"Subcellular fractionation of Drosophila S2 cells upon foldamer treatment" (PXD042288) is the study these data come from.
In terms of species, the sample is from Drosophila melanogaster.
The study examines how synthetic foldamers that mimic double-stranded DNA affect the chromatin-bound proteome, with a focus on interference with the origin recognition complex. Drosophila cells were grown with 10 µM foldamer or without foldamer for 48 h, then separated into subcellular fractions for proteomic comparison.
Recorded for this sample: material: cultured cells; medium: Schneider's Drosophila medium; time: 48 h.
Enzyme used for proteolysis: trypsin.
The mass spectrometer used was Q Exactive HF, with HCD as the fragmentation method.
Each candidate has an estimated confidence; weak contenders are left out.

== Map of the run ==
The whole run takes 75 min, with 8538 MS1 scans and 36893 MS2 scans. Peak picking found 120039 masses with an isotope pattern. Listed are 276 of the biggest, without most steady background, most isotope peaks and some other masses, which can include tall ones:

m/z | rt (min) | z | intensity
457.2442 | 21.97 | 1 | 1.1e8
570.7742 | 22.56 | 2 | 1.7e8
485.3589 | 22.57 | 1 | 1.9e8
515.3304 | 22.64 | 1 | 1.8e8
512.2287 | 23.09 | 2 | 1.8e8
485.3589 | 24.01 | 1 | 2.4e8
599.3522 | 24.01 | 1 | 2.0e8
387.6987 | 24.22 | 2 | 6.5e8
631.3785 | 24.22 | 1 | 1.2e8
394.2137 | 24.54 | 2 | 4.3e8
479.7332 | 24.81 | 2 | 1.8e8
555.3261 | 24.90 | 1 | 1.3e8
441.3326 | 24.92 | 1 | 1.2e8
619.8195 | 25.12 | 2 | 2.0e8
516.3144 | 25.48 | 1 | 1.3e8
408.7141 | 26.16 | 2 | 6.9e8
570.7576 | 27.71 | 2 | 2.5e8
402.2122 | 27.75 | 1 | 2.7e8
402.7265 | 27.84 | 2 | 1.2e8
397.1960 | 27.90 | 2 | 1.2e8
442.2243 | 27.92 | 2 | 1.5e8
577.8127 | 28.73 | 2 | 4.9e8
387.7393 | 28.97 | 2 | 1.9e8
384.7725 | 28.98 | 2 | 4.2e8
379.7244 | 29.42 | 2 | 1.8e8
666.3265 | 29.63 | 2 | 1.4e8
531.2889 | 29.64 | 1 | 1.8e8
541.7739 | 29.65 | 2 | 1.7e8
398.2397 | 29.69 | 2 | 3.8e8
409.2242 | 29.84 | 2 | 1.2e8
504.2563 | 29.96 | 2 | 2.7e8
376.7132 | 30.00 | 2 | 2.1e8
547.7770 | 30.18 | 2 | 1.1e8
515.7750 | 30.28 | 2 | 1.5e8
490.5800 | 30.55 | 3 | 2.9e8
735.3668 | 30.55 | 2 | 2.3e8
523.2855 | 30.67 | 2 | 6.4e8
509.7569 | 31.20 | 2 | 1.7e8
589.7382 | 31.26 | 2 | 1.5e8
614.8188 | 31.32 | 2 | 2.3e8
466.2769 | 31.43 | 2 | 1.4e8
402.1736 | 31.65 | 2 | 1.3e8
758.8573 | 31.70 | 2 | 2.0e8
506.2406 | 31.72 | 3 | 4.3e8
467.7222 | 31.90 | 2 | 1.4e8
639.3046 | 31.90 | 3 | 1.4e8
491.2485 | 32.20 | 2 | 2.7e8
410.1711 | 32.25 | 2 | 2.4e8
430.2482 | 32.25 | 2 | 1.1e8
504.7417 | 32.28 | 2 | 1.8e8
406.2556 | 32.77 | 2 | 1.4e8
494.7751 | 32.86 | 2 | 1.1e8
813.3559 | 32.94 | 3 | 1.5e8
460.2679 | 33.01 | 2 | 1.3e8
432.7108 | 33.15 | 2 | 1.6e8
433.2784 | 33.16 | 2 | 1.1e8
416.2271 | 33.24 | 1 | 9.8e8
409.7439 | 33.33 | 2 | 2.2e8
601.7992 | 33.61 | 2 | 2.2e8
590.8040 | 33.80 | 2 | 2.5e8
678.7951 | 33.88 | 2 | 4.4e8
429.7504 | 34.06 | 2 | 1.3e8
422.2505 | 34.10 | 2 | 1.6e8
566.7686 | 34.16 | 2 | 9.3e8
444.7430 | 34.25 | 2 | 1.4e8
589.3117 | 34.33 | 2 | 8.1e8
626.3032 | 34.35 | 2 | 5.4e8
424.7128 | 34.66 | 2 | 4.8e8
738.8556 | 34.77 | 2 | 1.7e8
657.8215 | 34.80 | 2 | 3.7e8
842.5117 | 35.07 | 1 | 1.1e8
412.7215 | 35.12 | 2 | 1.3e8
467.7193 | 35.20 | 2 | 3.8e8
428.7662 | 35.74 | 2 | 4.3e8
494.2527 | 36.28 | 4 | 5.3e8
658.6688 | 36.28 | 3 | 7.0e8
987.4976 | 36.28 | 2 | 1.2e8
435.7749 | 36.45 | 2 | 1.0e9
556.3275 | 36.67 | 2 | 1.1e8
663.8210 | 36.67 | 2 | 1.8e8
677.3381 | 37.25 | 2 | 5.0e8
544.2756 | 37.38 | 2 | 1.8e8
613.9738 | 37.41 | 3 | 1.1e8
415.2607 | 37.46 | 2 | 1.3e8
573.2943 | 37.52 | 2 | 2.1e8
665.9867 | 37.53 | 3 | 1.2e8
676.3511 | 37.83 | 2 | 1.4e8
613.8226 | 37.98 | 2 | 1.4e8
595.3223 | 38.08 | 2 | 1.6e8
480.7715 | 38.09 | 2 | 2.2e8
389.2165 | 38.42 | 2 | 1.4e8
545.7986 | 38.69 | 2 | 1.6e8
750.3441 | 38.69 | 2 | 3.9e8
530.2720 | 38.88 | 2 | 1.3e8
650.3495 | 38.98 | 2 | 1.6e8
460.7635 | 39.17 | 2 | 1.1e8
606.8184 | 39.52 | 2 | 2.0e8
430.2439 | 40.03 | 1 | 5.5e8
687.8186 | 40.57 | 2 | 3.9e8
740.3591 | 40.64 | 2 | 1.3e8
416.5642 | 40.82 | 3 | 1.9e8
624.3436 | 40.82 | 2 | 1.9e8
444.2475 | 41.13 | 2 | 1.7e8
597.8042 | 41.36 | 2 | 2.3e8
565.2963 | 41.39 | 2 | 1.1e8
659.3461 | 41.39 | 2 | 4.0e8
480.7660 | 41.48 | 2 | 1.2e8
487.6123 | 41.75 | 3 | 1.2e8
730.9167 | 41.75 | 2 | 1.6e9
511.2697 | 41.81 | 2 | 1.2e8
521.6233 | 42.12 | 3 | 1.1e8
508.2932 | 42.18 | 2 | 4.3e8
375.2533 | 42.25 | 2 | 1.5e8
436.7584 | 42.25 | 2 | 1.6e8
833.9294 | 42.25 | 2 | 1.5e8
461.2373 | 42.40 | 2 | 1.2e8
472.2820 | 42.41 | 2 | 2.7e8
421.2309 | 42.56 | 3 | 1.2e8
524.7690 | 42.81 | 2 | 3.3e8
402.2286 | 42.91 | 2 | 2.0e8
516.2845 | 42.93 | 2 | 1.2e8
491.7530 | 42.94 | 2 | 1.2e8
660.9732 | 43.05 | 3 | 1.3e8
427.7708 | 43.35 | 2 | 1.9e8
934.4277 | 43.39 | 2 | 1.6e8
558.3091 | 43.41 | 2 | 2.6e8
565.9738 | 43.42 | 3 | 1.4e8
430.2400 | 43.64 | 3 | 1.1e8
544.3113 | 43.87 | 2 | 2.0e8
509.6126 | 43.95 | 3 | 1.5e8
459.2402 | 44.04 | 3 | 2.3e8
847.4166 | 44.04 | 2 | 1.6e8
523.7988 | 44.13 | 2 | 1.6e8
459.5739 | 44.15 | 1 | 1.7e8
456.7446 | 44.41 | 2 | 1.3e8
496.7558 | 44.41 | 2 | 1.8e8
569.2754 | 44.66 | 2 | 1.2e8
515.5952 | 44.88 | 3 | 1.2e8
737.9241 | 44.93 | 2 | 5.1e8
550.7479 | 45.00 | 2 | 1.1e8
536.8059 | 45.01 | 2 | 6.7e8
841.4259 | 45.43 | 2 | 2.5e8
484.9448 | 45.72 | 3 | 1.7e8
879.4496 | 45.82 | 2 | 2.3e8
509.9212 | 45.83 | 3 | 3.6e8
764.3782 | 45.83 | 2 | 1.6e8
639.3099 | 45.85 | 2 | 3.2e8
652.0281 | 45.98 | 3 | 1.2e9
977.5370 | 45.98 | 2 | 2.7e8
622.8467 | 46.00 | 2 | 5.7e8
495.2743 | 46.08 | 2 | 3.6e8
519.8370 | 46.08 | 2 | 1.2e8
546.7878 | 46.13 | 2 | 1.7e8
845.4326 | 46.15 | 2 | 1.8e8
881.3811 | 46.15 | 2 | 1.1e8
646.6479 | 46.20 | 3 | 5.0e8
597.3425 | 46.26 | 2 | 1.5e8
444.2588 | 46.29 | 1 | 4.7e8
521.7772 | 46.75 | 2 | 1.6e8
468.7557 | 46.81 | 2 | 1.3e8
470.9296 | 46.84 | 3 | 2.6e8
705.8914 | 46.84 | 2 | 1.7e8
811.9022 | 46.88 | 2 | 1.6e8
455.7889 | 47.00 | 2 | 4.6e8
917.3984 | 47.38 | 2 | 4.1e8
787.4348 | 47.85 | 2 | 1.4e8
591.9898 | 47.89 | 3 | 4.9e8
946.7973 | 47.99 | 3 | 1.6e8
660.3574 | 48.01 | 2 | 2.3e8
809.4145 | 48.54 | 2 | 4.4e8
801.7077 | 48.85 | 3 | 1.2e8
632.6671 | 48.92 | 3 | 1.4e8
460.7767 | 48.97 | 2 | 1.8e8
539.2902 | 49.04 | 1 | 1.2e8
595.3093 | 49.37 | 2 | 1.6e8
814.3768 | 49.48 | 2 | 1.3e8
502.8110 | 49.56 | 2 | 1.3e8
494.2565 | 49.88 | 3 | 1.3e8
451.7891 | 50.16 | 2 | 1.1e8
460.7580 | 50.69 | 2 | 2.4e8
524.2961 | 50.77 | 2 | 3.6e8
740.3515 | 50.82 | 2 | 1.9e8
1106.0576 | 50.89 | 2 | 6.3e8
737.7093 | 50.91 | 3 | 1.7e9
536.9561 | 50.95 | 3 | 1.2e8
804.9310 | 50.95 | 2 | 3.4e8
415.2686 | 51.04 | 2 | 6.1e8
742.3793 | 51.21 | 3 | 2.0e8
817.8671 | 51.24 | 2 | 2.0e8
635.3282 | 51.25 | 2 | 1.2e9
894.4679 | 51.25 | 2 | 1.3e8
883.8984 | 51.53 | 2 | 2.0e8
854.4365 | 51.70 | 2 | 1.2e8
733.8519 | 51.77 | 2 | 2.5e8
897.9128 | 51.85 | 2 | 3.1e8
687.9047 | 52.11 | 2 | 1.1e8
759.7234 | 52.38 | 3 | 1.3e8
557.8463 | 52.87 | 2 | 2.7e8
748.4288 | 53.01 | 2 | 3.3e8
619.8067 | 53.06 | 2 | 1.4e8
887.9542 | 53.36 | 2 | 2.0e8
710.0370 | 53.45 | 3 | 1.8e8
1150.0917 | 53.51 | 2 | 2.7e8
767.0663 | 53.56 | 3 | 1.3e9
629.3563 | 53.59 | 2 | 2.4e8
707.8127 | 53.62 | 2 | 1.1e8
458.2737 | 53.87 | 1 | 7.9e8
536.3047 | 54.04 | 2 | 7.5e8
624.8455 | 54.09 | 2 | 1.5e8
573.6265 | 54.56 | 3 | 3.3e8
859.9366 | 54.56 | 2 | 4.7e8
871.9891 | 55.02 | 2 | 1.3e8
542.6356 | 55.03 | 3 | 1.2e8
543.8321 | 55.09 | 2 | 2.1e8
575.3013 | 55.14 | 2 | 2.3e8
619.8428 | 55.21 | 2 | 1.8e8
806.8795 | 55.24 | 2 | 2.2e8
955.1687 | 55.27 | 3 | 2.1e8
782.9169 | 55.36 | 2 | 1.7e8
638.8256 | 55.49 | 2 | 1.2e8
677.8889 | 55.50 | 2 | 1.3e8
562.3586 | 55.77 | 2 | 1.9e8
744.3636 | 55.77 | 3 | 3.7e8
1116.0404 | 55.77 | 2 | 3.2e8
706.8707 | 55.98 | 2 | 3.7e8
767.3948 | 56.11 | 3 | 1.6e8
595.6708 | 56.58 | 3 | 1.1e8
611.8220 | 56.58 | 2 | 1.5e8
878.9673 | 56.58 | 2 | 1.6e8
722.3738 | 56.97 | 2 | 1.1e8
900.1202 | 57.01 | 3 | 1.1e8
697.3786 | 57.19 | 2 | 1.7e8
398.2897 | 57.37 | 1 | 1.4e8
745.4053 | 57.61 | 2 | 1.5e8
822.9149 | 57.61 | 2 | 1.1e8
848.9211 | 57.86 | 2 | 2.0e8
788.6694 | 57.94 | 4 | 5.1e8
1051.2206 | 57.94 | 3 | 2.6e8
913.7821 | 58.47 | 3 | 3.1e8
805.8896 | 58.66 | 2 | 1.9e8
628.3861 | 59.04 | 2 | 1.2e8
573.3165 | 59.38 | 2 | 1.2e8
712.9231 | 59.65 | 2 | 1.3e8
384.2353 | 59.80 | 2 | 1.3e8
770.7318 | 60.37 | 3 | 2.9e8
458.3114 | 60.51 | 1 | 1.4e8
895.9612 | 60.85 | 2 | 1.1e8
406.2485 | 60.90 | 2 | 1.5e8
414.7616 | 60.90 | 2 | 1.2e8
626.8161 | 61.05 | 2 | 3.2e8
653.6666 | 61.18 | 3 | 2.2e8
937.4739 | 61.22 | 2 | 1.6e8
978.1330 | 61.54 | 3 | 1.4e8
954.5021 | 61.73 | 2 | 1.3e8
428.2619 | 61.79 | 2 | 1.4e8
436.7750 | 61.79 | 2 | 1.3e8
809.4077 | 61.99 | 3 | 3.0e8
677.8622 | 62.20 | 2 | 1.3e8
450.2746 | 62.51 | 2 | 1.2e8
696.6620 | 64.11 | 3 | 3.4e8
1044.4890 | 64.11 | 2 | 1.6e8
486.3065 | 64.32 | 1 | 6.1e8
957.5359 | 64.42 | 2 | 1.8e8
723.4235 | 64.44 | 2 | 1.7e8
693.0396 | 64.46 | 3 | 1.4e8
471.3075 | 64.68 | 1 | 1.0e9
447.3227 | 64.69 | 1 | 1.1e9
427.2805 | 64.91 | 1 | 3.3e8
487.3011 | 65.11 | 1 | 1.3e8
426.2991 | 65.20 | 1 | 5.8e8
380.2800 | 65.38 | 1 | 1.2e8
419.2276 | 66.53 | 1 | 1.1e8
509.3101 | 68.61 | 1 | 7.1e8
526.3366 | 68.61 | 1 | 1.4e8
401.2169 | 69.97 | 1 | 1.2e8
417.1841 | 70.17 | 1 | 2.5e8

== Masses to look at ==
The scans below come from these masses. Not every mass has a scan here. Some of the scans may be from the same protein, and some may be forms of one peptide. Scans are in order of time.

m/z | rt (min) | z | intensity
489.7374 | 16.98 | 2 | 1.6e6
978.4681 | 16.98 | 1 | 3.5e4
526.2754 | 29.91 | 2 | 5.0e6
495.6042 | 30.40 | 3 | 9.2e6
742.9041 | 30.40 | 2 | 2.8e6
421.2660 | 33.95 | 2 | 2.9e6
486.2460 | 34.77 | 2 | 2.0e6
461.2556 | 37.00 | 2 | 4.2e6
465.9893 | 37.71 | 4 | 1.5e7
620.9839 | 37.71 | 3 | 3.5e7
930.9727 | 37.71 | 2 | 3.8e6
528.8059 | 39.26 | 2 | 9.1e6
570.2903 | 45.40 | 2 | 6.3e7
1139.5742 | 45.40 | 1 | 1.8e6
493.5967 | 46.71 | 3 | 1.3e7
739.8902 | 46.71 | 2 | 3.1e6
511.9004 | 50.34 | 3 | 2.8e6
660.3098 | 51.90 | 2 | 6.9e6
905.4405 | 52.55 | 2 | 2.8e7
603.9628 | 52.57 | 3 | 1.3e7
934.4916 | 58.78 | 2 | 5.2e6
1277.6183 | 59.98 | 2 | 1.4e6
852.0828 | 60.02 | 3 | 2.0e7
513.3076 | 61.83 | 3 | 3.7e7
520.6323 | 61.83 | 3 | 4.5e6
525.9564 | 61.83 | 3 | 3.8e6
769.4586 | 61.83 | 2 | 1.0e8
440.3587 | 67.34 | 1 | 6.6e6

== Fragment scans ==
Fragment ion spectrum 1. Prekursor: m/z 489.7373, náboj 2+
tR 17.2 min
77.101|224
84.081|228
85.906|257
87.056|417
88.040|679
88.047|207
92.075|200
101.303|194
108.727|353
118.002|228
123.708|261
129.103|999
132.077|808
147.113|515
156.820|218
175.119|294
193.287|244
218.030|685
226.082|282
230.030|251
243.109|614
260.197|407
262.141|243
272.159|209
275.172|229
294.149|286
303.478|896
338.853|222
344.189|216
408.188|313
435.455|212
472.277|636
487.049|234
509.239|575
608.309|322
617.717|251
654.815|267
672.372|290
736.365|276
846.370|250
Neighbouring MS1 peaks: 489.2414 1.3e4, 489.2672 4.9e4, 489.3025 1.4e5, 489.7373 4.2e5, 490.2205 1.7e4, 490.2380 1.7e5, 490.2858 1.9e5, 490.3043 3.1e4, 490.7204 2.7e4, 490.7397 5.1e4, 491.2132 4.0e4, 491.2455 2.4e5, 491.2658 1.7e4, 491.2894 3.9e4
ID: NQQVTNM[Oxidation]K
Chance of being right: 99%
Also possible: none
Source protein: Heatshock protein cognate 70Cb (Hsp110, Q9XZT5)
Fragment ions: [(84.081, "K-NH3 immonium"), (87.056, "a1"), (129.103, "y1-H2O"), (147.113, "y1"), (226.082, "b2-NH3"), (243.109, "b2"), (294.149, "y2"), (408.188, "y3"), (509.239, "y4"), (608.309, "y5"), (672.372, "y6-CH4SO"), (736.365, "y6")]

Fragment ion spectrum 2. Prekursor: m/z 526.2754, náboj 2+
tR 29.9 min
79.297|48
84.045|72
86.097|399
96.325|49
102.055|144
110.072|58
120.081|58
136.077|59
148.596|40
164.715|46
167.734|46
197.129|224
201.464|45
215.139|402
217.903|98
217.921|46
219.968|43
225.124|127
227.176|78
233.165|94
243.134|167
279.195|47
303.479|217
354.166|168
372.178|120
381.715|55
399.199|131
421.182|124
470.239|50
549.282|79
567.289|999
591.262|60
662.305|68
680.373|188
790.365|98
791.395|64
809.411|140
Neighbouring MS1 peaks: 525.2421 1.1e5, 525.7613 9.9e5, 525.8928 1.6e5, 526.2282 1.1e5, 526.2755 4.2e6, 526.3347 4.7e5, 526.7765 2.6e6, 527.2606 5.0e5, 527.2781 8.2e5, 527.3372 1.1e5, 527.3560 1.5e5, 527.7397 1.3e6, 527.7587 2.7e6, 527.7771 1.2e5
ID: ELEIPAHDK
Chance of being right: 99%
Also possible: none
Source protein: S-methyl-5'-thioadenosine phosphorylase (Mtap, Q9V813)
Fragment ions: [(84.045, "E-H2O immonium"), (86.097, "L/I immonium"), (102.055, "a1"), (110.072, "H immonium"), (215.139, "a2"), (225.124, "b2-H2O"), (243.134, "b2"), (354.166, "b3-H2O"), (372.178, "b3"), (399.199, "y3"), (421.182, "internal PAHD"), (470.239, "y4"), (549.282, "y5-H2O"), (567.289, "y5"), (680.373, "y6"), (809.411, "y7")]

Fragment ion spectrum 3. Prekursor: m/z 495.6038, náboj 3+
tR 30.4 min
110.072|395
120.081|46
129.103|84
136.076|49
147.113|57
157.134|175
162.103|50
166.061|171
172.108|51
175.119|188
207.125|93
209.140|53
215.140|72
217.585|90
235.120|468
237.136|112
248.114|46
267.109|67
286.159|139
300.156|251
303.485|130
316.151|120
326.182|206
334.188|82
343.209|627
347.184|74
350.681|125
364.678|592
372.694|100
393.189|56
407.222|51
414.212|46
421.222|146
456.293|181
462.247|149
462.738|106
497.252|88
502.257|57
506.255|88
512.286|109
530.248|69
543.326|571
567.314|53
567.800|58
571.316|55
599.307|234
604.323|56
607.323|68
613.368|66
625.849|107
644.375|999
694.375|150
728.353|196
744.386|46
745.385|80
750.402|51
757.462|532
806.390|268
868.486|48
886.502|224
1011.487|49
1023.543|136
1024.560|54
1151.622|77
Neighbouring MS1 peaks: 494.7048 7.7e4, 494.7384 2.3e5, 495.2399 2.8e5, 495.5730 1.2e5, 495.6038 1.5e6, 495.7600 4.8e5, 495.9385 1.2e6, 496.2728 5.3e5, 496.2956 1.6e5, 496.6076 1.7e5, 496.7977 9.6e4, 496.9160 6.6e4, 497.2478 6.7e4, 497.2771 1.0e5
ID: PHVQHELTSIPAR
Chance of being right: 99%
Also possible: none
Source protein: Heatshock protein cognate 70Cb (Hsp110, Q9XZT5)
Fragment ions: [(110.072, "H immonium"), (172.108, "y3++"), (175.119, "y1"), (207.125, "a2"), (209.140, "internal HV-CO"), (215.140, "internal LT"), (235.120, "b2"), (237.136, "internal HV"), (267.109, "internal HE"), (300.156, "b5++"), (326.182, "y3-NH3"), (334.188, "b3"), (343.209, "y3"), (364.678, "b6++"), (421.222, "b7++"), (456.293, "y4"), (462.247, "b4"), (462.738, "b8-H2O++"), (502.257, "internal HVQH"), (506.255, "b9-H2O++"), (512.286, "y9++"), (543.326, "y5"), (567.314, "y10-H2O++"), (567.800, "y10-NH3++"), (571.316, "a5"), (599.307, "b5"), (625.849, "y11++"), (644.375, "y6"), (694.375, "y12++"), (728.353, "b6"), (757.462, "y7"), (868.486, "y8-H2O"), (886.502, "y8"), (1151.622, "y10")]

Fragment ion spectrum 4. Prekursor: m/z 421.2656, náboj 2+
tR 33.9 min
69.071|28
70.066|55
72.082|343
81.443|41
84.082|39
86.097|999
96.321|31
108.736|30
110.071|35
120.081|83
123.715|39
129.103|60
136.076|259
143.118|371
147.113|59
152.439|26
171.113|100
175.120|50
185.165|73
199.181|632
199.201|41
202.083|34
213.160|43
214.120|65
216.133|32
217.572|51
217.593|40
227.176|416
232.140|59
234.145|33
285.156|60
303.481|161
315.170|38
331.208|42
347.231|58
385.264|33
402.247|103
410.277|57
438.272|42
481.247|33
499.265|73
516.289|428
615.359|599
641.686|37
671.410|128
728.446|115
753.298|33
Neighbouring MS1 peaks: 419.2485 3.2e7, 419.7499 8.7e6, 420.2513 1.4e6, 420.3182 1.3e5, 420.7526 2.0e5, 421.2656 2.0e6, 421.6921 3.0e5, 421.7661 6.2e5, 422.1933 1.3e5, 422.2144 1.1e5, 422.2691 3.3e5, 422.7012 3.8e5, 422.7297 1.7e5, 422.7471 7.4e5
ID: ILVNAVGR
Chance of being right: 99%
Also possible: none
Source protein: S-methyl-5'-thioadenosine phosphorylase (Mtap, Q9V813)
Fragment ions: [(72.082, "V immonium"), (86.097, "L/I immonium"), (143.118, "internal AV-CO"), (171.113, "internal AV"), (175.120, "y1"), (185.165, "internal LV-CO"), (199.181, "a2"), (213.160, "internal LV"), (214.120, "internal VN"), (227.176, "b2"), (232.140, "y2"), (285.156, "internal VNA"), (331.208, "y3"), (402.247, "y4"), (499.265, "y5-NH3"), (516.289, "y5"), (615.359, "y6"), (728.446, "y7")]

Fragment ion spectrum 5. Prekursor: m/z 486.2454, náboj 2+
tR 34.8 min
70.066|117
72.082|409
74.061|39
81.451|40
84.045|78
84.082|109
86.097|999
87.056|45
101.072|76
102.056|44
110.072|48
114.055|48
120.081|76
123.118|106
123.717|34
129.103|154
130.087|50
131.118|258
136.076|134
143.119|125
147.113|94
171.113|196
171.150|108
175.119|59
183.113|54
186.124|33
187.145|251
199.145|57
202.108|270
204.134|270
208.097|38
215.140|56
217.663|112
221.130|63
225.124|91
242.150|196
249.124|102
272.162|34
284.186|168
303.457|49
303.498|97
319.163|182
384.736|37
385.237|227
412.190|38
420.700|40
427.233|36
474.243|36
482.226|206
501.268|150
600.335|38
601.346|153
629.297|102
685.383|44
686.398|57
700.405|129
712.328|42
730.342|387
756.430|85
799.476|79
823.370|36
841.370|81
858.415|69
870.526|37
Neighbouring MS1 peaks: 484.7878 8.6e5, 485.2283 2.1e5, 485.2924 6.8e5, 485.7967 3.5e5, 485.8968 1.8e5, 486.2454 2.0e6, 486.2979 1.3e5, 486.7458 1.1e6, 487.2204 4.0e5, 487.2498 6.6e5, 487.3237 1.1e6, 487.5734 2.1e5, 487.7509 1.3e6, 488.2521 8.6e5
ID: LQTFYDGK
Chance of being right: 99%
Also possible: none
Source protein: S-methyl-5'-thioadenosine phosphorylase (Mtap, Q9V813)
Fragment ions: [(74.061, "T immonium"), (84.045, "Q-NH3 immonium"), (84.082, "K-NH3 immonium"), (86.097, "L/I immonium"), (101.072, "Q immonium"), (120.081, "F immonium"), (129.103, "y1-H2O"), (130.087, "y1-NH3"), (136.076, "Y immonium"), (147.113, "y1"), (186.124, "y2-H2O"), (204.134, "y2"), (225.124, "b2-NH3"), (242.150, "b2"), (319.163, "y3"), (412.190, "internal TFY"), (420.700, "y7-H2O++"), (482.226, "y4"), (629.297, "y5"), (712.328, "y6-H2O"), (730.342, "y6"), (841.370, "y7-NH3")]

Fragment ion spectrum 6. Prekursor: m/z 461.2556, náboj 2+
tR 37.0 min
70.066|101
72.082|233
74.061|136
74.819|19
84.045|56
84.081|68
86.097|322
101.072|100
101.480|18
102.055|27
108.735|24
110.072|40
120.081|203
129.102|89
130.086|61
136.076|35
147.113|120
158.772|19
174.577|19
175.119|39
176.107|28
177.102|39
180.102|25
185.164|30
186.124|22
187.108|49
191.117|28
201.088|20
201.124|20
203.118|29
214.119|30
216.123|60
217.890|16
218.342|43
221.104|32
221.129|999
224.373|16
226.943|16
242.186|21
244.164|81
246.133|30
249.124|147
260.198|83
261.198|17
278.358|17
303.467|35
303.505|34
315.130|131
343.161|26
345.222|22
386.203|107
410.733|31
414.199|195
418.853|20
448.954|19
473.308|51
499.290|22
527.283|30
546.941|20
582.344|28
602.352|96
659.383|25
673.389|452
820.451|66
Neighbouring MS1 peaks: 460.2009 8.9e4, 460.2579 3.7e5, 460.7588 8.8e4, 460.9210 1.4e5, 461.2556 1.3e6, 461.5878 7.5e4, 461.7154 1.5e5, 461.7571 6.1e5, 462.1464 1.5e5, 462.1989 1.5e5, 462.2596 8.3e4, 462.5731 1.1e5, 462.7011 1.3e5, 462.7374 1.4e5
ID: TFAENVIK
Chance of being right: 99%
Also possible: none
Source protein: S-methyl-5'-thioadenosine phosphorylase (Mtap, Q9V813)
Fragment ions: [(72.082, "V immonium"), (74.061, "a1"), (84.045, "E-H2O immonium"), (84.081, "K-NH3 immonium"), (86.097, "L/I immonium"), (102.055, "E immonium"), (120.081, "F immonium"), (129.102, "y1-H2O"), (130.086, "y1-NH3"), (147.113, "y1"), (186.124, "internal NV-CO"), (201.088, "internal AE"), (214.119, "internal NV"), (221.129, "a2"), (242.186, "y2-H2O"), (249.124, "b2"), (260.198, "y2"), (315.130, "internal AEN"), (343.161, "internal ENV"), (410.733, "y7++"), (414.199, "internal AENV"), (473.308, "y4"), (602.352, "y5"), (673.389, "y6"), (820.451, "y7")]

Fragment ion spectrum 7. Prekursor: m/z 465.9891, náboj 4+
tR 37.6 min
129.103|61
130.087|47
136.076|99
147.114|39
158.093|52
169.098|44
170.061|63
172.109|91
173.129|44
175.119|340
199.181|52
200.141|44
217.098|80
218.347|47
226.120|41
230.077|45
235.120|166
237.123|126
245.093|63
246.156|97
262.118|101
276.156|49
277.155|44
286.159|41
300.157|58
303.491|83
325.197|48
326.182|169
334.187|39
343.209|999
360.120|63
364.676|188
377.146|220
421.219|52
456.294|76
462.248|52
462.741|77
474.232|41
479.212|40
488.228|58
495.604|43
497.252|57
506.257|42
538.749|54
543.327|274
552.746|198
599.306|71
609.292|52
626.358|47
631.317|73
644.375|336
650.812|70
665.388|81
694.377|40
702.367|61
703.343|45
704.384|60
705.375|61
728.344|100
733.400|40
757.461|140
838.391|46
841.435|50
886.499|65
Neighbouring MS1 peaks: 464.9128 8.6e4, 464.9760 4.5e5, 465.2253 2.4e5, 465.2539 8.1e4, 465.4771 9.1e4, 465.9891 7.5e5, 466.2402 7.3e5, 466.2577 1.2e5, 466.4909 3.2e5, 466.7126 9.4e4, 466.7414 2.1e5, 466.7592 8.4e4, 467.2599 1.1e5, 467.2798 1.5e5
Compared with scan 3, this peptide measures about 376.14 Da heavier. Shared peaks include that scan's y3, y3++, y4, y5, y6, y7, y8 and y12++. Moved by the same mass, divided by the ion's charge: that scan's b4 to 838.391 (b7 here), b5++ to 488.228 (b8++ here), b6++ to 552.746 (b9++ here), b7++ to 609.292 (b10++ here).
ID: FNDPHVQHELTSIPAR
Chance of being right: 99%
Also possible: none
Source protein: Heatshock protein cognate 70Cb (Hsp110, Q9XZT5)
Fragment ions: [(158.093, "y1-NH3"), (169.098, "internal PA"), (172.109, "y3++"), (175.119, "y1"), (230.077, "internal ND"), (235.120, "internal PH"), (245.093, "b2-NH3"), (246.156, "y2"), (262.118, "b2"), (325.197, "y3-H2O"), (326.182, "y3-NH3"), (334.187, "internal PHV"), (343.209, "y3"), (360.120, "b3-NH3"), (377.146, "b3"), (456.294, "y4"), (462.248, "internal PHVQ"), (488.228, "b8++"), (495.604, "y13+++"), (543.327, "y5"), (552.746, "b9++"), (599.306, "internal PHVQH"), (609.292, "b10++"), (626.358, "y6-H2O"), (644.375, "y6"), (650.812, "b11-H2O++"), (694.377, "y12++"), (757.461, "y7"), (838.391, "b7"), (886.499, "y8")]

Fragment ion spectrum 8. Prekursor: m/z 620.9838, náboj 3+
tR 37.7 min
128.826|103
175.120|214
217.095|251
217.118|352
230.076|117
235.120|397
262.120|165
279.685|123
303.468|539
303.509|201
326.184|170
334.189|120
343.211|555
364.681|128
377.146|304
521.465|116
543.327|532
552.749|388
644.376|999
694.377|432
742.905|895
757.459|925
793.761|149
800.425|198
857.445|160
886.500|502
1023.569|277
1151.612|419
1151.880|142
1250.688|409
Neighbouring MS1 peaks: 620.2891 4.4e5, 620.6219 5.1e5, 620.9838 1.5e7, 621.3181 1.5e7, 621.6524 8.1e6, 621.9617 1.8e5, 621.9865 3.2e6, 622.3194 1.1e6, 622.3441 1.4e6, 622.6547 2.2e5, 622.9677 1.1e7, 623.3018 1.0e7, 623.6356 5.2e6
The same neutral mass as scan 7, in a different charge state and at about the same time. The peaks in common include that scan's b9++, y1, y3, y5, y6, y7, y8 and y12++.
ID: FNDPHVQHELTSIPAR
Chance of being right: 99%
Also possible: none
Source protein: Heatshock protein cognate 70Cb (Hsp110, Q9XZT5)
Fragment ions: [(175.120, "y1"), (230.076, "internal ND"), (235.120, "internal PH"), (262.120, "b2"), (326.184, "y3-NH3"), (334.189, "internal PHV"), (343.211, "y3"), (377.146, "b3"), (543.327, "y5"), (552.749, "b9++"), (644.376, "y6"), (694.377, "y12++"), (742.905, "y13++"), (757.459, "y7"), (800.425, "y14++"), (857.445, "y15++"), (886.500, "y8"), (1023.569, "y9"), (1151.612, "y10"), (1250.688, "y11")]

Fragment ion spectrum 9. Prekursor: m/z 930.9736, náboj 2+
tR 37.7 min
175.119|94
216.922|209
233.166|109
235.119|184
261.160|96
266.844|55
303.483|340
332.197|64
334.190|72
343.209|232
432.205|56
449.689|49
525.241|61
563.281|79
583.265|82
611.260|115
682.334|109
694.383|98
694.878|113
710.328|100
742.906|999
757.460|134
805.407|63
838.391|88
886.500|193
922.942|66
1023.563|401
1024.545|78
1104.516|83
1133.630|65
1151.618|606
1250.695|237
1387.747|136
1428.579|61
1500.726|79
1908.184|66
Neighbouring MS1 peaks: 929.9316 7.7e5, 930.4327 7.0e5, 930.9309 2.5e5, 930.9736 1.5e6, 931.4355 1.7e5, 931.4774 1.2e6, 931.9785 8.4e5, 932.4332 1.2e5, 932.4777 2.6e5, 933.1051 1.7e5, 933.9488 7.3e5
The same neutral mass as scan 8, at another charge and at about the same time. Recurring here: that scan's y3, y7, y8, y9, y10, y11, y12++ and y13++.
ID: FNDPHVQHELTSIPAR
Chance of being right: 99%
Also possible: none
Source protein: Heatshock protein cognate 70Cb (Hsp110, Q9XZT5)
Fragment ions: [(175.119, "y1"), (235.119, "internal PH"), (334.190, "internal PHV"), (343.209, "y3"), (583.265, "a5"), (611.260, "b5"), (682.334, "a6"), (694.383, "y12++"), (710.328, "b6"), (742.906, "y13++"), (757.460, "y7"), (838.391, "b7"), (886.500, "y8"), (1023.563, "y9"), (1151.618, "y10"), (1250.695, "y11"), (1387.747, "y12"), (1500.726, "b13-H2O")]

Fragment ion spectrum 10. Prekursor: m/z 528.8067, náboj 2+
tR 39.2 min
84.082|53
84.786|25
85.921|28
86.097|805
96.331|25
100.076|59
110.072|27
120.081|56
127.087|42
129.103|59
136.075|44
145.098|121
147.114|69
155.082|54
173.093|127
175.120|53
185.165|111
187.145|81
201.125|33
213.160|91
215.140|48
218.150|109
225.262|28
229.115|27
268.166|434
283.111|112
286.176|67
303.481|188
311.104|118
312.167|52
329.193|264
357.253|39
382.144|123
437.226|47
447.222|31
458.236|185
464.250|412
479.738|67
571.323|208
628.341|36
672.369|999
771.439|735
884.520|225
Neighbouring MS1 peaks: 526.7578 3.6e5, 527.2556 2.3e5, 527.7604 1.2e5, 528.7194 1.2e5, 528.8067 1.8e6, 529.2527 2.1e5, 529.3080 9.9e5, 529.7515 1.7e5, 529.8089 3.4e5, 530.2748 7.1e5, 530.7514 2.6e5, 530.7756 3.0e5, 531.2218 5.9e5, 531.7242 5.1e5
ID: ATIVTIEGPR
Chance of being right: 99%
Also possible: none
Source protein: S-methyl-5'-thioadenosine phosphorylase (Mtap, Q9V813)
Fragment ions: [(86.097, "L/I immonium"), (145.098, "a2"), (155.082, "b2-H2O"), (173.093, "b2"), (175.120, "y1"), (185.165, "internal IV-CO"), (187.145, "internal TI-CO"), (201.125, "internal VT"), (213.160, "internal IV"), (215.140, "internal TI"), (268.166, "b3-H2O"), (286.176, "b3"), (312.167, "y3-NH3"), (329.193, "y3"), (458.236, "y4"), (571.323, "y5"), (672.369, "y6"), (771.439, "y7"), (884.520, "y8")]

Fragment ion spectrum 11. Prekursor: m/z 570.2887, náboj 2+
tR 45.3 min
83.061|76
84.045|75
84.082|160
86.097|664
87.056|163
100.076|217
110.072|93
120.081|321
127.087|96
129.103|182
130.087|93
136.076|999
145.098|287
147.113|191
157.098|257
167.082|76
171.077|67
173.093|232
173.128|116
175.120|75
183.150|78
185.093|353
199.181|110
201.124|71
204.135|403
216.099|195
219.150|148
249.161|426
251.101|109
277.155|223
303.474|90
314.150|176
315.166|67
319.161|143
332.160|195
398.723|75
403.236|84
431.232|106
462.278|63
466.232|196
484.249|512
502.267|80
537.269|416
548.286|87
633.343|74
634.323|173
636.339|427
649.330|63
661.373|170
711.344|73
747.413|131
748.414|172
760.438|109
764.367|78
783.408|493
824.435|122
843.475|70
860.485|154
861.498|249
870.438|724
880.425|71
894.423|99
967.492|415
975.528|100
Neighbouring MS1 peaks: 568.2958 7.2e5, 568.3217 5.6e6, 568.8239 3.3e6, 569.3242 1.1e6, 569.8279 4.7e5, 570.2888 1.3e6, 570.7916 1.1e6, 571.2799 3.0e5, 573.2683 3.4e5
ID: ATPSFVAFDGK
Chance of being right: 99%
Also possible: none
Source protein: Heatshock protein cognate 70Cb (Hsp110, Q9XZT5)
Fragment ions: [(84.082, "K-NH3 immonium"), (120.081, "F immonium"), (129.103, "y1-H2O"), (130.087, "y1-NH3"), (145.098, "a2"), (147.113, "y1"), (173.093, "b2"), (204.135, "y2"), (314.150, "internal PSF-H2O"), (319.161, "y3"), (332.160, "internal PSF"), (431.232, "internal PSFV"), (466.232, "y4"), (484.249, "y9++"), (502.267, "internal PSFVA"), (537.269, "y5"), (636.339, "y6"), (783.408, "y7"), (870.438, "y8"), (967.492, "y9")]

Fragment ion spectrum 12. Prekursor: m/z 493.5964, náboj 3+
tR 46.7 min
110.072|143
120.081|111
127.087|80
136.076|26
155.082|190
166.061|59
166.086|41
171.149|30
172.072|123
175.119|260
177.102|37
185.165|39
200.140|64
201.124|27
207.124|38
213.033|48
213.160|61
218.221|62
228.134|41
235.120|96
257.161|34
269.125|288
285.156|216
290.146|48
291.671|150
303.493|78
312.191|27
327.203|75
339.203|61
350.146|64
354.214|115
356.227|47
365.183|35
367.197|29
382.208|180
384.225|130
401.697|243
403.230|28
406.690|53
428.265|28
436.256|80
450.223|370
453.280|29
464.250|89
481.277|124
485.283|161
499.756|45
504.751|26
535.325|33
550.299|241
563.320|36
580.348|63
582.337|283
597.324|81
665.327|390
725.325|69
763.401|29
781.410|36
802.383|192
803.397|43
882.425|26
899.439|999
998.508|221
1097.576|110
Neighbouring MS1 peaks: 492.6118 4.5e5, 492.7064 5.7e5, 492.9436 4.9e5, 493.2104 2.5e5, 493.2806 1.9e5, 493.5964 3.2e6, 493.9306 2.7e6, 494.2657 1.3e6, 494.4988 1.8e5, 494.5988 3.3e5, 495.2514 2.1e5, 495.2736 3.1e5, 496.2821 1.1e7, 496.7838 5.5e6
ID: PGNLVVPHDFIDR
Chance of being right: 99%
Also possible: none
Source protein: S-methyl-5'-thioadenosine phosphorylase (Mtap, Q9V813)
Fragment ions: [(110.072, "H immonium"), (120.081, "F immonium"), (127.087, "a2"), (155.082, "b2"), (172.072, "internal GN"), (175.119, "y1"), (185.165, "internal LV-CO"), (200.140, "internal NL-CO"), (207.124, "internal PH-CO"), (213.160, "internal LV"), (228.134, "internal NL"), (235.120, "internal PH"), (269.125, "b3"), (285.156, "internal GNL"), (290.146, "y2"), (327.203, "internal NLV"), (350.146, "internal PHD"), (354.214, "a4"), (365.183, "b4-NH3"), (382.208, "b4"), (384.225, "internal GNLV"), (401.697, "y6++"), (403.230, "y3"), (450.223, "y7++"), (453.280, "a5"), (464.250, "b5-NH3"), (481.277, "b5"), (499.756, "y8++"), (550.299, "y4"), (563.320, "b6-NH3"), (580.348, "b6"), (597.324, "y10-NH3++"), (665.327, "y5"), (725.325, "internal PHDFID"), (802.383, "y6"), (899.439, "y7"), (998.508, "y8"), (1097.576, "y9")]

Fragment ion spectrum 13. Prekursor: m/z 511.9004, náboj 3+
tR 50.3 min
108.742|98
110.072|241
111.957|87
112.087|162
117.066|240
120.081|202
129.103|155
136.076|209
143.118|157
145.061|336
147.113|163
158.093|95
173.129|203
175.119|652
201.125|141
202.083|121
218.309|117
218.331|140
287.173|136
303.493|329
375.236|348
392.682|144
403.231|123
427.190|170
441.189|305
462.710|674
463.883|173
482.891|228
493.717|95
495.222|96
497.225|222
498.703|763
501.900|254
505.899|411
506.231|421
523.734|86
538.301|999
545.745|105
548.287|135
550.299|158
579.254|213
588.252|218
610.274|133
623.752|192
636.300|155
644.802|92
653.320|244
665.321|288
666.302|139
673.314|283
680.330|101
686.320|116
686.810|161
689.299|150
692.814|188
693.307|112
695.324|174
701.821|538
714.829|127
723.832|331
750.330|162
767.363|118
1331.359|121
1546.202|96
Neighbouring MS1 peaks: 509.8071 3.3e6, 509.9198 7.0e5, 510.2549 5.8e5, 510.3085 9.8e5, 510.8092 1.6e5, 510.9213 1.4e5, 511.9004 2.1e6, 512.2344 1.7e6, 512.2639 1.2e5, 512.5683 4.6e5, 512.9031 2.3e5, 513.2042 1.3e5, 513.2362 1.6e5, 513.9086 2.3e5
ID: no peptide assigned

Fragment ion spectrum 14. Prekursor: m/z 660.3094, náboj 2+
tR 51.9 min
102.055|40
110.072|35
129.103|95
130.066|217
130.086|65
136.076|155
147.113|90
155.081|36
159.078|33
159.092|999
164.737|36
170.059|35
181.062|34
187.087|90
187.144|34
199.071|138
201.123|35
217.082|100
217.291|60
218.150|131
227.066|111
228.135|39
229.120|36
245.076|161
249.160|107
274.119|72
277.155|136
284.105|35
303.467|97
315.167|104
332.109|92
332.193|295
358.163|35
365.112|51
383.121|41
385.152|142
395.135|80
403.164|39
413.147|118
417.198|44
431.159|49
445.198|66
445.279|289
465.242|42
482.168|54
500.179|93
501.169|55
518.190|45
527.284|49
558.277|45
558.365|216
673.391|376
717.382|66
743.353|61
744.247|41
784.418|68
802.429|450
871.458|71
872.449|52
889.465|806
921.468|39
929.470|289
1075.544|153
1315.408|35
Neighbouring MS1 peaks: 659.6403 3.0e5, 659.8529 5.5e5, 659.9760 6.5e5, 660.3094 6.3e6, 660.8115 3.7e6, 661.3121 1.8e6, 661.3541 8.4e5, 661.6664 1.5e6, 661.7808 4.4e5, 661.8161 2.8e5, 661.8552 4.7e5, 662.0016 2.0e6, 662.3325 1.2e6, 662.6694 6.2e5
ID: EDWSEDILNAK
Chance of being right: 99%
Also possible: none
Source protein: S-methyl-5'-thioadenosine phosphorylase (Mtap, Q9V813)
Fragment ions: [(102.055, "a1"), (129.103, "y1-H2O"), (130.086, "y1-NH3"), (147.113, "y1"), (159.092, "W immonium"), (201.123, "y2-NH3"), (217.082, "a2"), (218.150, "y2"), (227.066, "b2-H2O"), (228.135, "internal LN"), (229.120, "internal DI"), (245.076, "b2"), (274.119, "internal WS"), (315.167, "y3-NH3"), (332.109, "internal SED"), (332.193, "y3"), (358.163, "internal EDI"), (403.164, "a3"), (413.147, "b3-H2O"), (431.159, "b3"), (445.279, "y4"), (500.179, "b4-H2O"), (518.190, "b4"), (558.365, "y5"), (673.391, "y6"), (744.247, "b6-H2O"), (784.418, "y7-H2O"), (802.429, "y7"), (871.458, "y8-H2O"), (889.465, "y8"), (1075.544, "y9")]

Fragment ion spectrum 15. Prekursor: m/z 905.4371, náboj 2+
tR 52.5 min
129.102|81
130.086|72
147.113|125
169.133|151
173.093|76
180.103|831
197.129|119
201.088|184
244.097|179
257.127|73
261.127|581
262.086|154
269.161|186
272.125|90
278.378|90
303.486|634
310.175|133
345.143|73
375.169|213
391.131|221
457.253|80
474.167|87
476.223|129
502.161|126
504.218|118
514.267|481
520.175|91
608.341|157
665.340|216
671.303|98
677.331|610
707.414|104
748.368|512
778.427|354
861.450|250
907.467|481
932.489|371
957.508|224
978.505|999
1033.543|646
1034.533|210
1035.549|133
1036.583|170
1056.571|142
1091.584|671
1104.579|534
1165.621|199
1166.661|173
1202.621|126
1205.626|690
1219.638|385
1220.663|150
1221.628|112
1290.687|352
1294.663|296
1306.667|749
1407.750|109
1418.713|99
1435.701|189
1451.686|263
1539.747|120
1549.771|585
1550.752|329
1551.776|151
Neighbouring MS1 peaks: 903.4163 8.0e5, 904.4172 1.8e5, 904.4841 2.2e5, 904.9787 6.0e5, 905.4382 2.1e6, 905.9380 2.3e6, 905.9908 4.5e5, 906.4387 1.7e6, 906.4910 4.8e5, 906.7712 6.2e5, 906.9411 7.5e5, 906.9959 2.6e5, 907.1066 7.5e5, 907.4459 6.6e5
ID: LM[Oxidation]NETTATALAYGFYK
Chance of being right: 99%
Also possible: none
Source protein: Heatshock protein cognate 70Cb (Hsp110, Q9XZT5)
Fragment ions: [(129.102, "y1-H2O"), (130.086, "y1-NH3"), (147.113, "y1"), (173.093, "internal TA"), (197.129, "b2-CH4SO"), (261.127, "b2"), (262.086, "internal M[Oxidation]N"), (310.175, "y2"), (345.143, "internal NET"), (375.169, "b3"), (391.131, "internal M[Oxidation]NE"), (457.253, "y3"), (504.218, "b4"), (514.267, "y4"), (677.331, "y5"), (748.368, "y6"), (861.450, "y7"), (932.489, "y8"), (1033.543, "y9"), (1104.579, "y10"), (1205.626, "y11"), (1306.667, "y12"), (1435.701, "y13"), (1549.771, "y14")]
Probably mixed in: ANAVSAAAVVPEPYNPLK, charge 2, m/z 905.99; its peaks: b3 257.127, y8 957.508, y9 1056.571, b16 1551.776

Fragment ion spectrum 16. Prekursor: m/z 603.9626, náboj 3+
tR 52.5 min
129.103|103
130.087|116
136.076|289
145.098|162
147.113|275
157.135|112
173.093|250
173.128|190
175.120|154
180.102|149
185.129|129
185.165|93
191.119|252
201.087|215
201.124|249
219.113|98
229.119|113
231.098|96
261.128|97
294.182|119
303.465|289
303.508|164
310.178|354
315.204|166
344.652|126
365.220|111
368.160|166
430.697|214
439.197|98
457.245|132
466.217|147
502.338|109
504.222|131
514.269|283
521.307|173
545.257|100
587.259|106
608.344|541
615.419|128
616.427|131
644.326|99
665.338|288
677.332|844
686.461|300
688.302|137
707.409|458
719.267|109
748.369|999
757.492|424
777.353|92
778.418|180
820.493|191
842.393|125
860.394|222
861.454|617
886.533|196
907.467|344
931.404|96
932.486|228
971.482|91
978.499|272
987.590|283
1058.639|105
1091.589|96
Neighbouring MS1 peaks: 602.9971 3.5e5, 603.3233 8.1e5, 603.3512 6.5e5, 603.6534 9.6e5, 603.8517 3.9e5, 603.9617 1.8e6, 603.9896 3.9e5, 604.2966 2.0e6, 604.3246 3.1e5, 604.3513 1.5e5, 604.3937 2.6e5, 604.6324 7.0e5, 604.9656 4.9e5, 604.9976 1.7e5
Same neutral mass as scan 15, in a different charge state and at about the same time. Recurring here: that scan's y1, y2, y3, y4, y5, y6, y7 and y8.
ID: LM[Oxidation]NETTATALAYGFYK
Chance of being right: 99%
Also possible: none
Source protein: Heatshock protein cognate 70Cb (Hsp110, Q9XZT5)
Fragment ions: [(129.103, "y1-H2O"), (130.087, "y1-NH3"), (136.076, "Y immonium"), (147.113, "y1"), (261.128, "b2"), (310.178, "y2"), (368.160, "internal YGF"), (439.197, "internal AYGF"), (457.245, "y3"), (514.269, "y4"), (677.332, "y5"), (688.302, "b6-H2O"), (748.369, "y6"), (777.353, "b7"), (860.394, "b8-H2O"), (861.454, "y7"), (932.486, "y8")]
Probably mixed in: FATEAAITILR, charge 2, m/z 603.35; its peaks: y1 175.120, b2 219.113, y4 502.338, y5 615.419, y6 686.461, y7 757.492, y8 886.533, y9 987.590

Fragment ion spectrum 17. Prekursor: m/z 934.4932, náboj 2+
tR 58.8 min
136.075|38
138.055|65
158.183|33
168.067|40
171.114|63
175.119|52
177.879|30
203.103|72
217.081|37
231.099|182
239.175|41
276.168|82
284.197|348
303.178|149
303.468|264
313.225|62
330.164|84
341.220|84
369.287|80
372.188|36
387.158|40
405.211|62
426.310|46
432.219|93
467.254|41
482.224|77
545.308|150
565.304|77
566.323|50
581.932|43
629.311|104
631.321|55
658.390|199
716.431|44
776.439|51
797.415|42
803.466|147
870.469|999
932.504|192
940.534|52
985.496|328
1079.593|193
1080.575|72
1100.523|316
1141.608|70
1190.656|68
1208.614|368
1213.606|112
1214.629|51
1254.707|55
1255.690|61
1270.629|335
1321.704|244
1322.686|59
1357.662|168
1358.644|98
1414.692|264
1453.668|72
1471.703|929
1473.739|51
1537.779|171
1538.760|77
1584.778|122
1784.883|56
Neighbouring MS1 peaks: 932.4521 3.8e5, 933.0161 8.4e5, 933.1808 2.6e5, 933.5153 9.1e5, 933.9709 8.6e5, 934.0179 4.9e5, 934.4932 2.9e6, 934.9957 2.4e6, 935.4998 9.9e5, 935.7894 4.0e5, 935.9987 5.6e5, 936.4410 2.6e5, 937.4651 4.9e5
ID: IGIIGGSGLDDPDILEQR
Chance of being right: 99%
Also possible: none
Source protein: S-methyl-5'-thioadenosine phosphorylase (Mtap, Q9V813)
Fragment ions: [(171.114, "b2"), (175.119, "y1"), (284.197, "b3"), (303.178, "y2"), (341.220, "internal GIIG"), (432.219, "y3"), (545.308, "y4"), (658.390, "y5"), (870.469, "y7"), (985.496, "y8"), (1100.523, "y9"), (1213.606, "y10"), (1270.629, "y11"), (1357.662, "y12"), (1414.692, "y13"), (1471.703, "y14"), (1584.778, "y15")]
Probably mixed in: TEVSEIEFESVIVETR, charge 2, m/z 933.97; its peaks: b2 231.099, y2 276.168, b3 330.164, y3 405.211, y6 716.431, y7 803.466, y8 932.504, y10 1208.614, y11 1321.704, y13 1537.779

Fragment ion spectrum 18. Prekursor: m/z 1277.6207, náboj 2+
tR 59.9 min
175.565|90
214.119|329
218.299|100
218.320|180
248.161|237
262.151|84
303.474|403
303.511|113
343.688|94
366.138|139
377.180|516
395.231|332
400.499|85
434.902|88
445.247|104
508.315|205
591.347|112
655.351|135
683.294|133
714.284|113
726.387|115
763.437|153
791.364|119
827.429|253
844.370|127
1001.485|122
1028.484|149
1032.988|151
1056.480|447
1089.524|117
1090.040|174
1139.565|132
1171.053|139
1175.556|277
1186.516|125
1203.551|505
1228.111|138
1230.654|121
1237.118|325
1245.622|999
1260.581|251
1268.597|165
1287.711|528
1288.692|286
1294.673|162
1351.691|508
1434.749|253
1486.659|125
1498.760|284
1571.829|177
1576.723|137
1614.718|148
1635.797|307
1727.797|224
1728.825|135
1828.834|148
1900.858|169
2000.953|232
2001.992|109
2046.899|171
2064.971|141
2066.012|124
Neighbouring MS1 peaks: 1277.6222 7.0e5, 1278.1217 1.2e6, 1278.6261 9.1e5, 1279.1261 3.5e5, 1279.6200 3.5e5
ID: VNYLGEDQHFGPEQLTAM[Oxidation]LFTK
Chance of being right: 99%
Also possible: none
Source protein: Heatshock protein cognate 70Cb (Hsp110, Q9XZT5)
Fragment ions: [(214.119, "b2"), (248.161, "y2"), (377.180, "b3"), (395.231, "y3"), (508.315, "y4"), (591.347, "y5-CH4SO"), (655.351, "y5"), (726.387, "y6"), (763.437, "y7-CH4SO"), (791.364, "b7"), (827.429, "y7"), (1028.484, "a9"), (1032.988, "y18++"), (1056.480, "b9"), (1089.524, "y19++"), (1171.053, "y20++"), (1175.556, "a10"), (1186.516, "b10-NH3"), (1203.551, "b10"), (1245.622, "prec-CH4SO++"), (1260.581, "b11"), (1268.597, "prec-H2O++"), (1294.673, "y11"), (1351.691, "y12"), (1486.659, "b13"), (1498.760, "y13"), (1571.829, "y14-CH4SO"), (1614.718, "b14"), (1635.797, "y14"), (1727.797, "b15"), (1828.834, "b16"), (2046.899, "b18"), (2064.971, "y18")]

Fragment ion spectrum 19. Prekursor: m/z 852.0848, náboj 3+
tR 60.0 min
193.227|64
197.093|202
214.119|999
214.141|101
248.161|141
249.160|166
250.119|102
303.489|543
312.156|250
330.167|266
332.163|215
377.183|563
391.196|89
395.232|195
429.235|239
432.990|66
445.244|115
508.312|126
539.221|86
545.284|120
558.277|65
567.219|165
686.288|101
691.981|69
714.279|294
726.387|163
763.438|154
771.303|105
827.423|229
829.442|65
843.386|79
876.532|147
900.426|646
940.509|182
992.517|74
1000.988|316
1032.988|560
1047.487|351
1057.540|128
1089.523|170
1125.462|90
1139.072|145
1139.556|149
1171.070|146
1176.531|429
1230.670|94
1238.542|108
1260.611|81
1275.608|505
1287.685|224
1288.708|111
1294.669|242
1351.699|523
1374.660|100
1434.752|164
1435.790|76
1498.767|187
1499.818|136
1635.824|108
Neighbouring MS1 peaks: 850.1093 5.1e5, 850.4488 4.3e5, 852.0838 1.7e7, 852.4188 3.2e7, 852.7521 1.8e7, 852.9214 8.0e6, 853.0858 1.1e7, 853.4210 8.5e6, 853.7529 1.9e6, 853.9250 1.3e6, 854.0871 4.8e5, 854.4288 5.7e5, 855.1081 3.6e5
The same neutral mass as scan 18, in a different charge state and at about the same time. Recurring here: that scan's y7, y11, y12, y13, y14, y18++, y19++ and y20++.
ID: VNYLGEDQHFGPEQLTAM[Oxidation]LFTK
Chance of being right: 99%
Also possible: none
Source protein: Heatshock protein cognate 70Cb (Hsp110, Q9XZT5)
Fragment ions: [(197.093, "b2-NH3"), (214.119, "b2"), (248.161, "y2"), (332.163, "internal AM[Oxidation]L"), (377.183, "b3"), (391.196, "internal NYL"), (395.232, "y3"), (508.312, "y4"), (726.387, "y6"), (763.438, "y7-CH4SO"), (827.423, "y7"), (940.509, "y8"), (1000.988, "y18-CH4SO++"), (1032.988, "y18++"), (1057.540, "y19-CH4SO++"), (1089.523, "y19++"), (1139.072, "y20-CH4SO++"), (1171.070, "y20++"), (1230.670, "y11-CH4SO"), (1294.669, "y11"), (1351.699, "y12"), (1498.767, "y13"), (1635.824, "y14")]

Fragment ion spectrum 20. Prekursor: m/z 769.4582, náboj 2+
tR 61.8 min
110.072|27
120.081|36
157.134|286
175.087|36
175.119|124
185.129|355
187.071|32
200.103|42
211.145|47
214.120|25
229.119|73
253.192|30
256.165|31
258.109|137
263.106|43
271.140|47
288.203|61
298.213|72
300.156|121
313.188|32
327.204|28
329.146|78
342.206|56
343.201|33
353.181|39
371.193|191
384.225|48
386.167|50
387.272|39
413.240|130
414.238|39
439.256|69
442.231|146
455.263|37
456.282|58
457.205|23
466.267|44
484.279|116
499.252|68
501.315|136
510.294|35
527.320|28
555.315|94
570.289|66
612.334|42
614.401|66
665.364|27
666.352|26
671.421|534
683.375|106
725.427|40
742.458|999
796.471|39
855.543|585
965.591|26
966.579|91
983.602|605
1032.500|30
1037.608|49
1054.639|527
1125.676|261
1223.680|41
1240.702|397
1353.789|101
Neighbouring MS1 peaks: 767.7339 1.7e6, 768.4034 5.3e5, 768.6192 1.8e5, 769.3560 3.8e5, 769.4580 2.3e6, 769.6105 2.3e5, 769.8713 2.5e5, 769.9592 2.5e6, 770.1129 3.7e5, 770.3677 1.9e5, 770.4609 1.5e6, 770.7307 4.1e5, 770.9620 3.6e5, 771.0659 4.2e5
ID: ALLDAAQIAGLNVLR
Chance of being right: 99%
Also possible: none
Source protein: Heatshock protein cognate 70Cb (Hsp110, Q9XZT5)
Fragment ions: [(157.134, "a2"), (175.119, "y1"), (185.129, "b2"), (187.071, "internal DA"), (200.103, "internal AQ"), (214.120, "internal NV"), (229.119, "internal LD"), (258.109, "internal DAA"), (271.140, "internal AAQ"), (288.203, "y2"), (298.213, "b3"), (300.156, "internal LDA"), (313.188, "internal AQI"), (327.204, "internal LNV"), (371.193, "internal LDAA"), (384.225, "internal AAQI"), (386.167, "internal DAAQ"), (387.272, "y3"), (413.240, "b4"), (456.282, "a5"), (466.267, "b5-H2O"), (484.279, "b5"), (501.315, "y4"), (527.320, "a6"), (555.315, "b6"), (614.401, "y5"), (665.364, "b7-H2O"), (666.352, "b7-NH3"), (671.421, "y6"), (683.375, "b7"), (725.427, "y7-NH3"), (742.458, "y7"), (855.543, "y8"), (966.579, "y9-NH3"), (983.602, "y9"), (1037.608, "b11"), (1054.639, "y10"), (1125.676, "y11"), (1223.680, "y12-NH3"), (1240.702, "y12"), (1353.789, "y13")]

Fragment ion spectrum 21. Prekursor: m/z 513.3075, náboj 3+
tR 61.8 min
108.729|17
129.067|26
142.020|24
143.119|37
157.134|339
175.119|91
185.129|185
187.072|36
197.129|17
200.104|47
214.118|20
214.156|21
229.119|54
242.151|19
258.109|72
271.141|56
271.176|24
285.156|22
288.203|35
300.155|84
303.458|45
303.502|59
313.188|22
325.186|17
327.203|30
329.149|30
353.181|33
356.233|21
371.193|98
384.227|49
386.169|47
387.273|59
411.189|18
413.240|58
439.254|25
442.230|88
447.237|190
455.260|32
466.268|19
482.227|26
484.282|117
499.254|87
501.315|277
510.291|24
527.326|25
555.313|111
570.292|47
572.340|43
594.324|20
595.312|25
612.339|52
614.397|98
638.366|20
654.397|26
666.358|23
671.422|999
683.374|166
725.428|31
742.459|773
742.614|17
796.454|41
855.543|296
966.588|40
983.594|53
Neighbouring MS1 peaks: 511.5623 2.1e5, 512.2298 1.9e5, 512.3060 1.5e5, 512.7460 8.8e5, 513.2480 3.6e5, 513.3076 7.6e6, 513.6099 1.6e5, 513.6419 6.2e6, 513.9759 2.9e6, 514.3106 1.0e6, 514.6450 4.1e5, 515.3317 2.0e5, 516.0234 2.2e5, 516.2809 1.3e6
Same neutral mass as scan 20, in a different charge state and at about the same time. Recurring here: scan 20's y2, y3, y4, y5, y6, y7, y8 and y9.
ID: ALLDAAQIAGLNVLR
Chance of being right: 99%
Also possible: none
Source protein: Heatshock protein cognate 70Cb (Hsp110, Q9XZT5)
Fragment ions: [(129.067, "internal AG"), (157.134, "a2"), (175.119, "y1"), (185.129, "b2"), (187.072, "internal DA"), (200.104, "internal AQ"), (214.118, "internal NV"), (214.156, "internal QI-CO"), (229.119, "internal LD"), (242.151, "internal QI"), (258.109, "internal DAA"), (271.141, "internal AAQ"), (271.176, "y2-NH3"), (285.156, "internal GLN"), (288.203, "y2"), (300.155, "internal LDA"), (313.188, "internal AQI"), (327.203, "internal LNV"), (371.193, "internal LDAA"), (384.227, "internal AAQI"), (386.169, "internal DAAQ"), (387.273, "y3"), (413.240, "b4"), (466.268, "b5-H2O"), (484.282, "b5"), (501.315, "y4"), (555.313, "b6"), (612.339, "y12-NH3++"), (614.397, "y5"), (654.397, "y6-NH3"), (671.422, "y6"), (683.374, "b7"), (725.428, "y7-NH3"), (742.459, "y7"), (796.454, "b8"), (855.543, "y8"), (983.594, "y9")]

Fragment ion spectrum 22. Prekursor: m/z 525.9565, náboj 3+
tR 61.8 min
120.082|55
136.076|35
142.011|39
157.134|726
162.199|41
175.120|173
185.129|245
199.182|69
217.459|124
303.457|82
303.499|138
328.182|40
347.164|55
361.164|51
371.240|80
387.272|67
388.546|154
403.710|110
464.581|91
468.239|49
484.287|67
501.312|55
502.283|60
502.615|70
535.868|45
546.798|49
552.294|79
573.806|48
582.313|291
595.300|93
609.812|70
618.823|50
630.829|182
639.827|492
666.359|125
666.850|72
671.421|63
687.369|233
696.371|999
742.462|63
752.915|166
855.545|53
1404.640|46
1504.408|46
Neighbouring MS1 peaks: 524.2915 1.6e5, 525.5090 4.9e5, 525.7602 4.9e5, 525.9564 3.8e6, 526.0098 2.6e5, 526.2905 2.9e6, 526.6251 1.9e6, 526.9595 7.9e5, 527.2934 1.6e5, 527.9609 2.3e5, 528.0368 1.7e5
ID: no confident match

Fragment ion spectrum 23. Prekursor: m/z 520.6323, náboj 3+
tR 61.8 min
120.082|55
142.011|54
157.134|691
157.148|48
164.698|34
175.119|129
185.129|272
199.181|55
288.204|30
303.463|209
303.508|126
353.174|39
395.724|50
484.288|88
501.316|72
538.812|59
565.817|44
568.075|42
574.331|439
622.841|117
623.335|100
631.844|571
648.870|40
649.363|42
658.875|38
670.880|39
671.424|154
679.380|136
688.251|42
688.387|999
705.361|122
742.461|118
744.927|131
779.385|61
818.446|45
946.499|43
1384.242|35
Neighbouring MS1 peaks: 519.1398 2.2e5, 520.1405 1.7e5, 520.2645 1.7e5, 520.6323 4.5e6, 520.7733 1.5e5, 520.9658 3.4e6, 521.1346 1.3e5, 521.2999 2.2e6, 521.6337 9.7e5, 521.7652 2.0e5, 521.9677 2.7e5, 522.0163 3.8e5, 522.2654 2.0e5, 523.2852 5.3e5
ID: no reliable match

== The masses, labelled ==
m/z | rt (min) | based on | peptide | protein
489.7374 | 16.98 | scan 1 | NQQVTNM[Oxidation]K | Hsp110
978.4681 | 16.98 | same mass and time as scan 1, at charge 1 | NQQVTNM[Oxidation]K | Hsp110
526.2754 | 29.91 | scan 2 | ELEIPAHDK | Mtap
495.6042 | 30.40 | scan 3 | PHVQHELTSIPAR | Hsp110
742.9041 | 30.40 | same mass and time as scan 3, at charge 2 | PHVQHELTSIPAR | Hsp110
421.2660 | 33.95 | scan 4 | ILVNAVGR | Mtap
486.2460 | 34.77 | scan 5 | LQTFYDGK | Mtap
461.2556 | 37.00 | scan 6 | TFAENVIK | Mtap
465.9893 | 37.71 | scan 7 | FNDPHVQHELTSIPAR | Hsp110
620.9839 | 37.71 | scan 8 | FNDPHVQHELTSIPAR | Hsp110
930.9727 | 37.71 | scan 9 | FNDPHVQHELTSIPAR | Hsp110
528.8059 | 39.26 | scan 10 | ATIVTIEGPR | Mtap
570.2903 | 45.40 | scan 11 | ATPSFVAFDGK | Hsp110
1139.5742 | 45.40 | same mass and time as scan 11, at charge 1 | ATPSFVAFDGK | Hsp110
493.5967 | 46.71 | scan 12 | PGNLVVPHDFIDR | Mtap
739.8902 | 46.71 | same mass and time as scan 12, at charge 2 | PGNLVVPHDFIDR | Mtap
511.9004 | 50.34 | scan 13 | unknown | -
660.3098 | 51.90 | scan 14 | EDWSEDILNAK | Mtap
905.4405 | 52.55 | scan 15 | LM[Oxidation]NETTATALAYGFYK | Hsp110
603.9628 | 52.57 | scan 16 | LM[Oxidation]NETTATALAYGFYK | Hsp110
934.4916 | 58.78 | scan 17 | IGIIGGSGLDDPDILEQR | Mtap
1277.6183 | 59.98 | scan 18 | VNYLGEDQHFGPEQLTAM[Oxidation]LFTK | Hsp110
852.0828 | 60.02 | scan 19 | VNYLGEDQHFGPEQLTAM[Oxidation]LFTK | Hsp110
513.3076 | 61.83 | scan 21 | ALLDAAQIAGLNVLR | Hsp110
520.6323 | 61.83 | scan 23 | unknown | -
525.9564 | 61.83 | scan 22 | unknown | -
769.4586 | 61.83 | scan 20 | ALLDAAQIAGLNVLR | Hsp110
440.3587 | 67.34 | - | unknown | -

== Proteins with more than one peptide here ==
- Scans 1, 3, 7, 8, 9, 11, 15, 16, 18, 19, 20 and 21: 7 peptides of Heatshock protein cognate 70Cb (Hsp110, Q9XZT5). These scans cover residues 34-44, 54-61, 75-90, 103-124 and 155-185 of its 804 residues.
- Scans 2, 4, 5, 6, 10, 12, 14 and 17: 8 peptides of S-methyl-5'-thioadenosine phosphorylase (Mtap, Q9V813). These scans cover residues 18-35, 110-122, 127-134, 164-182, 245-252, 256-263 and 267-277 of its 289 residues.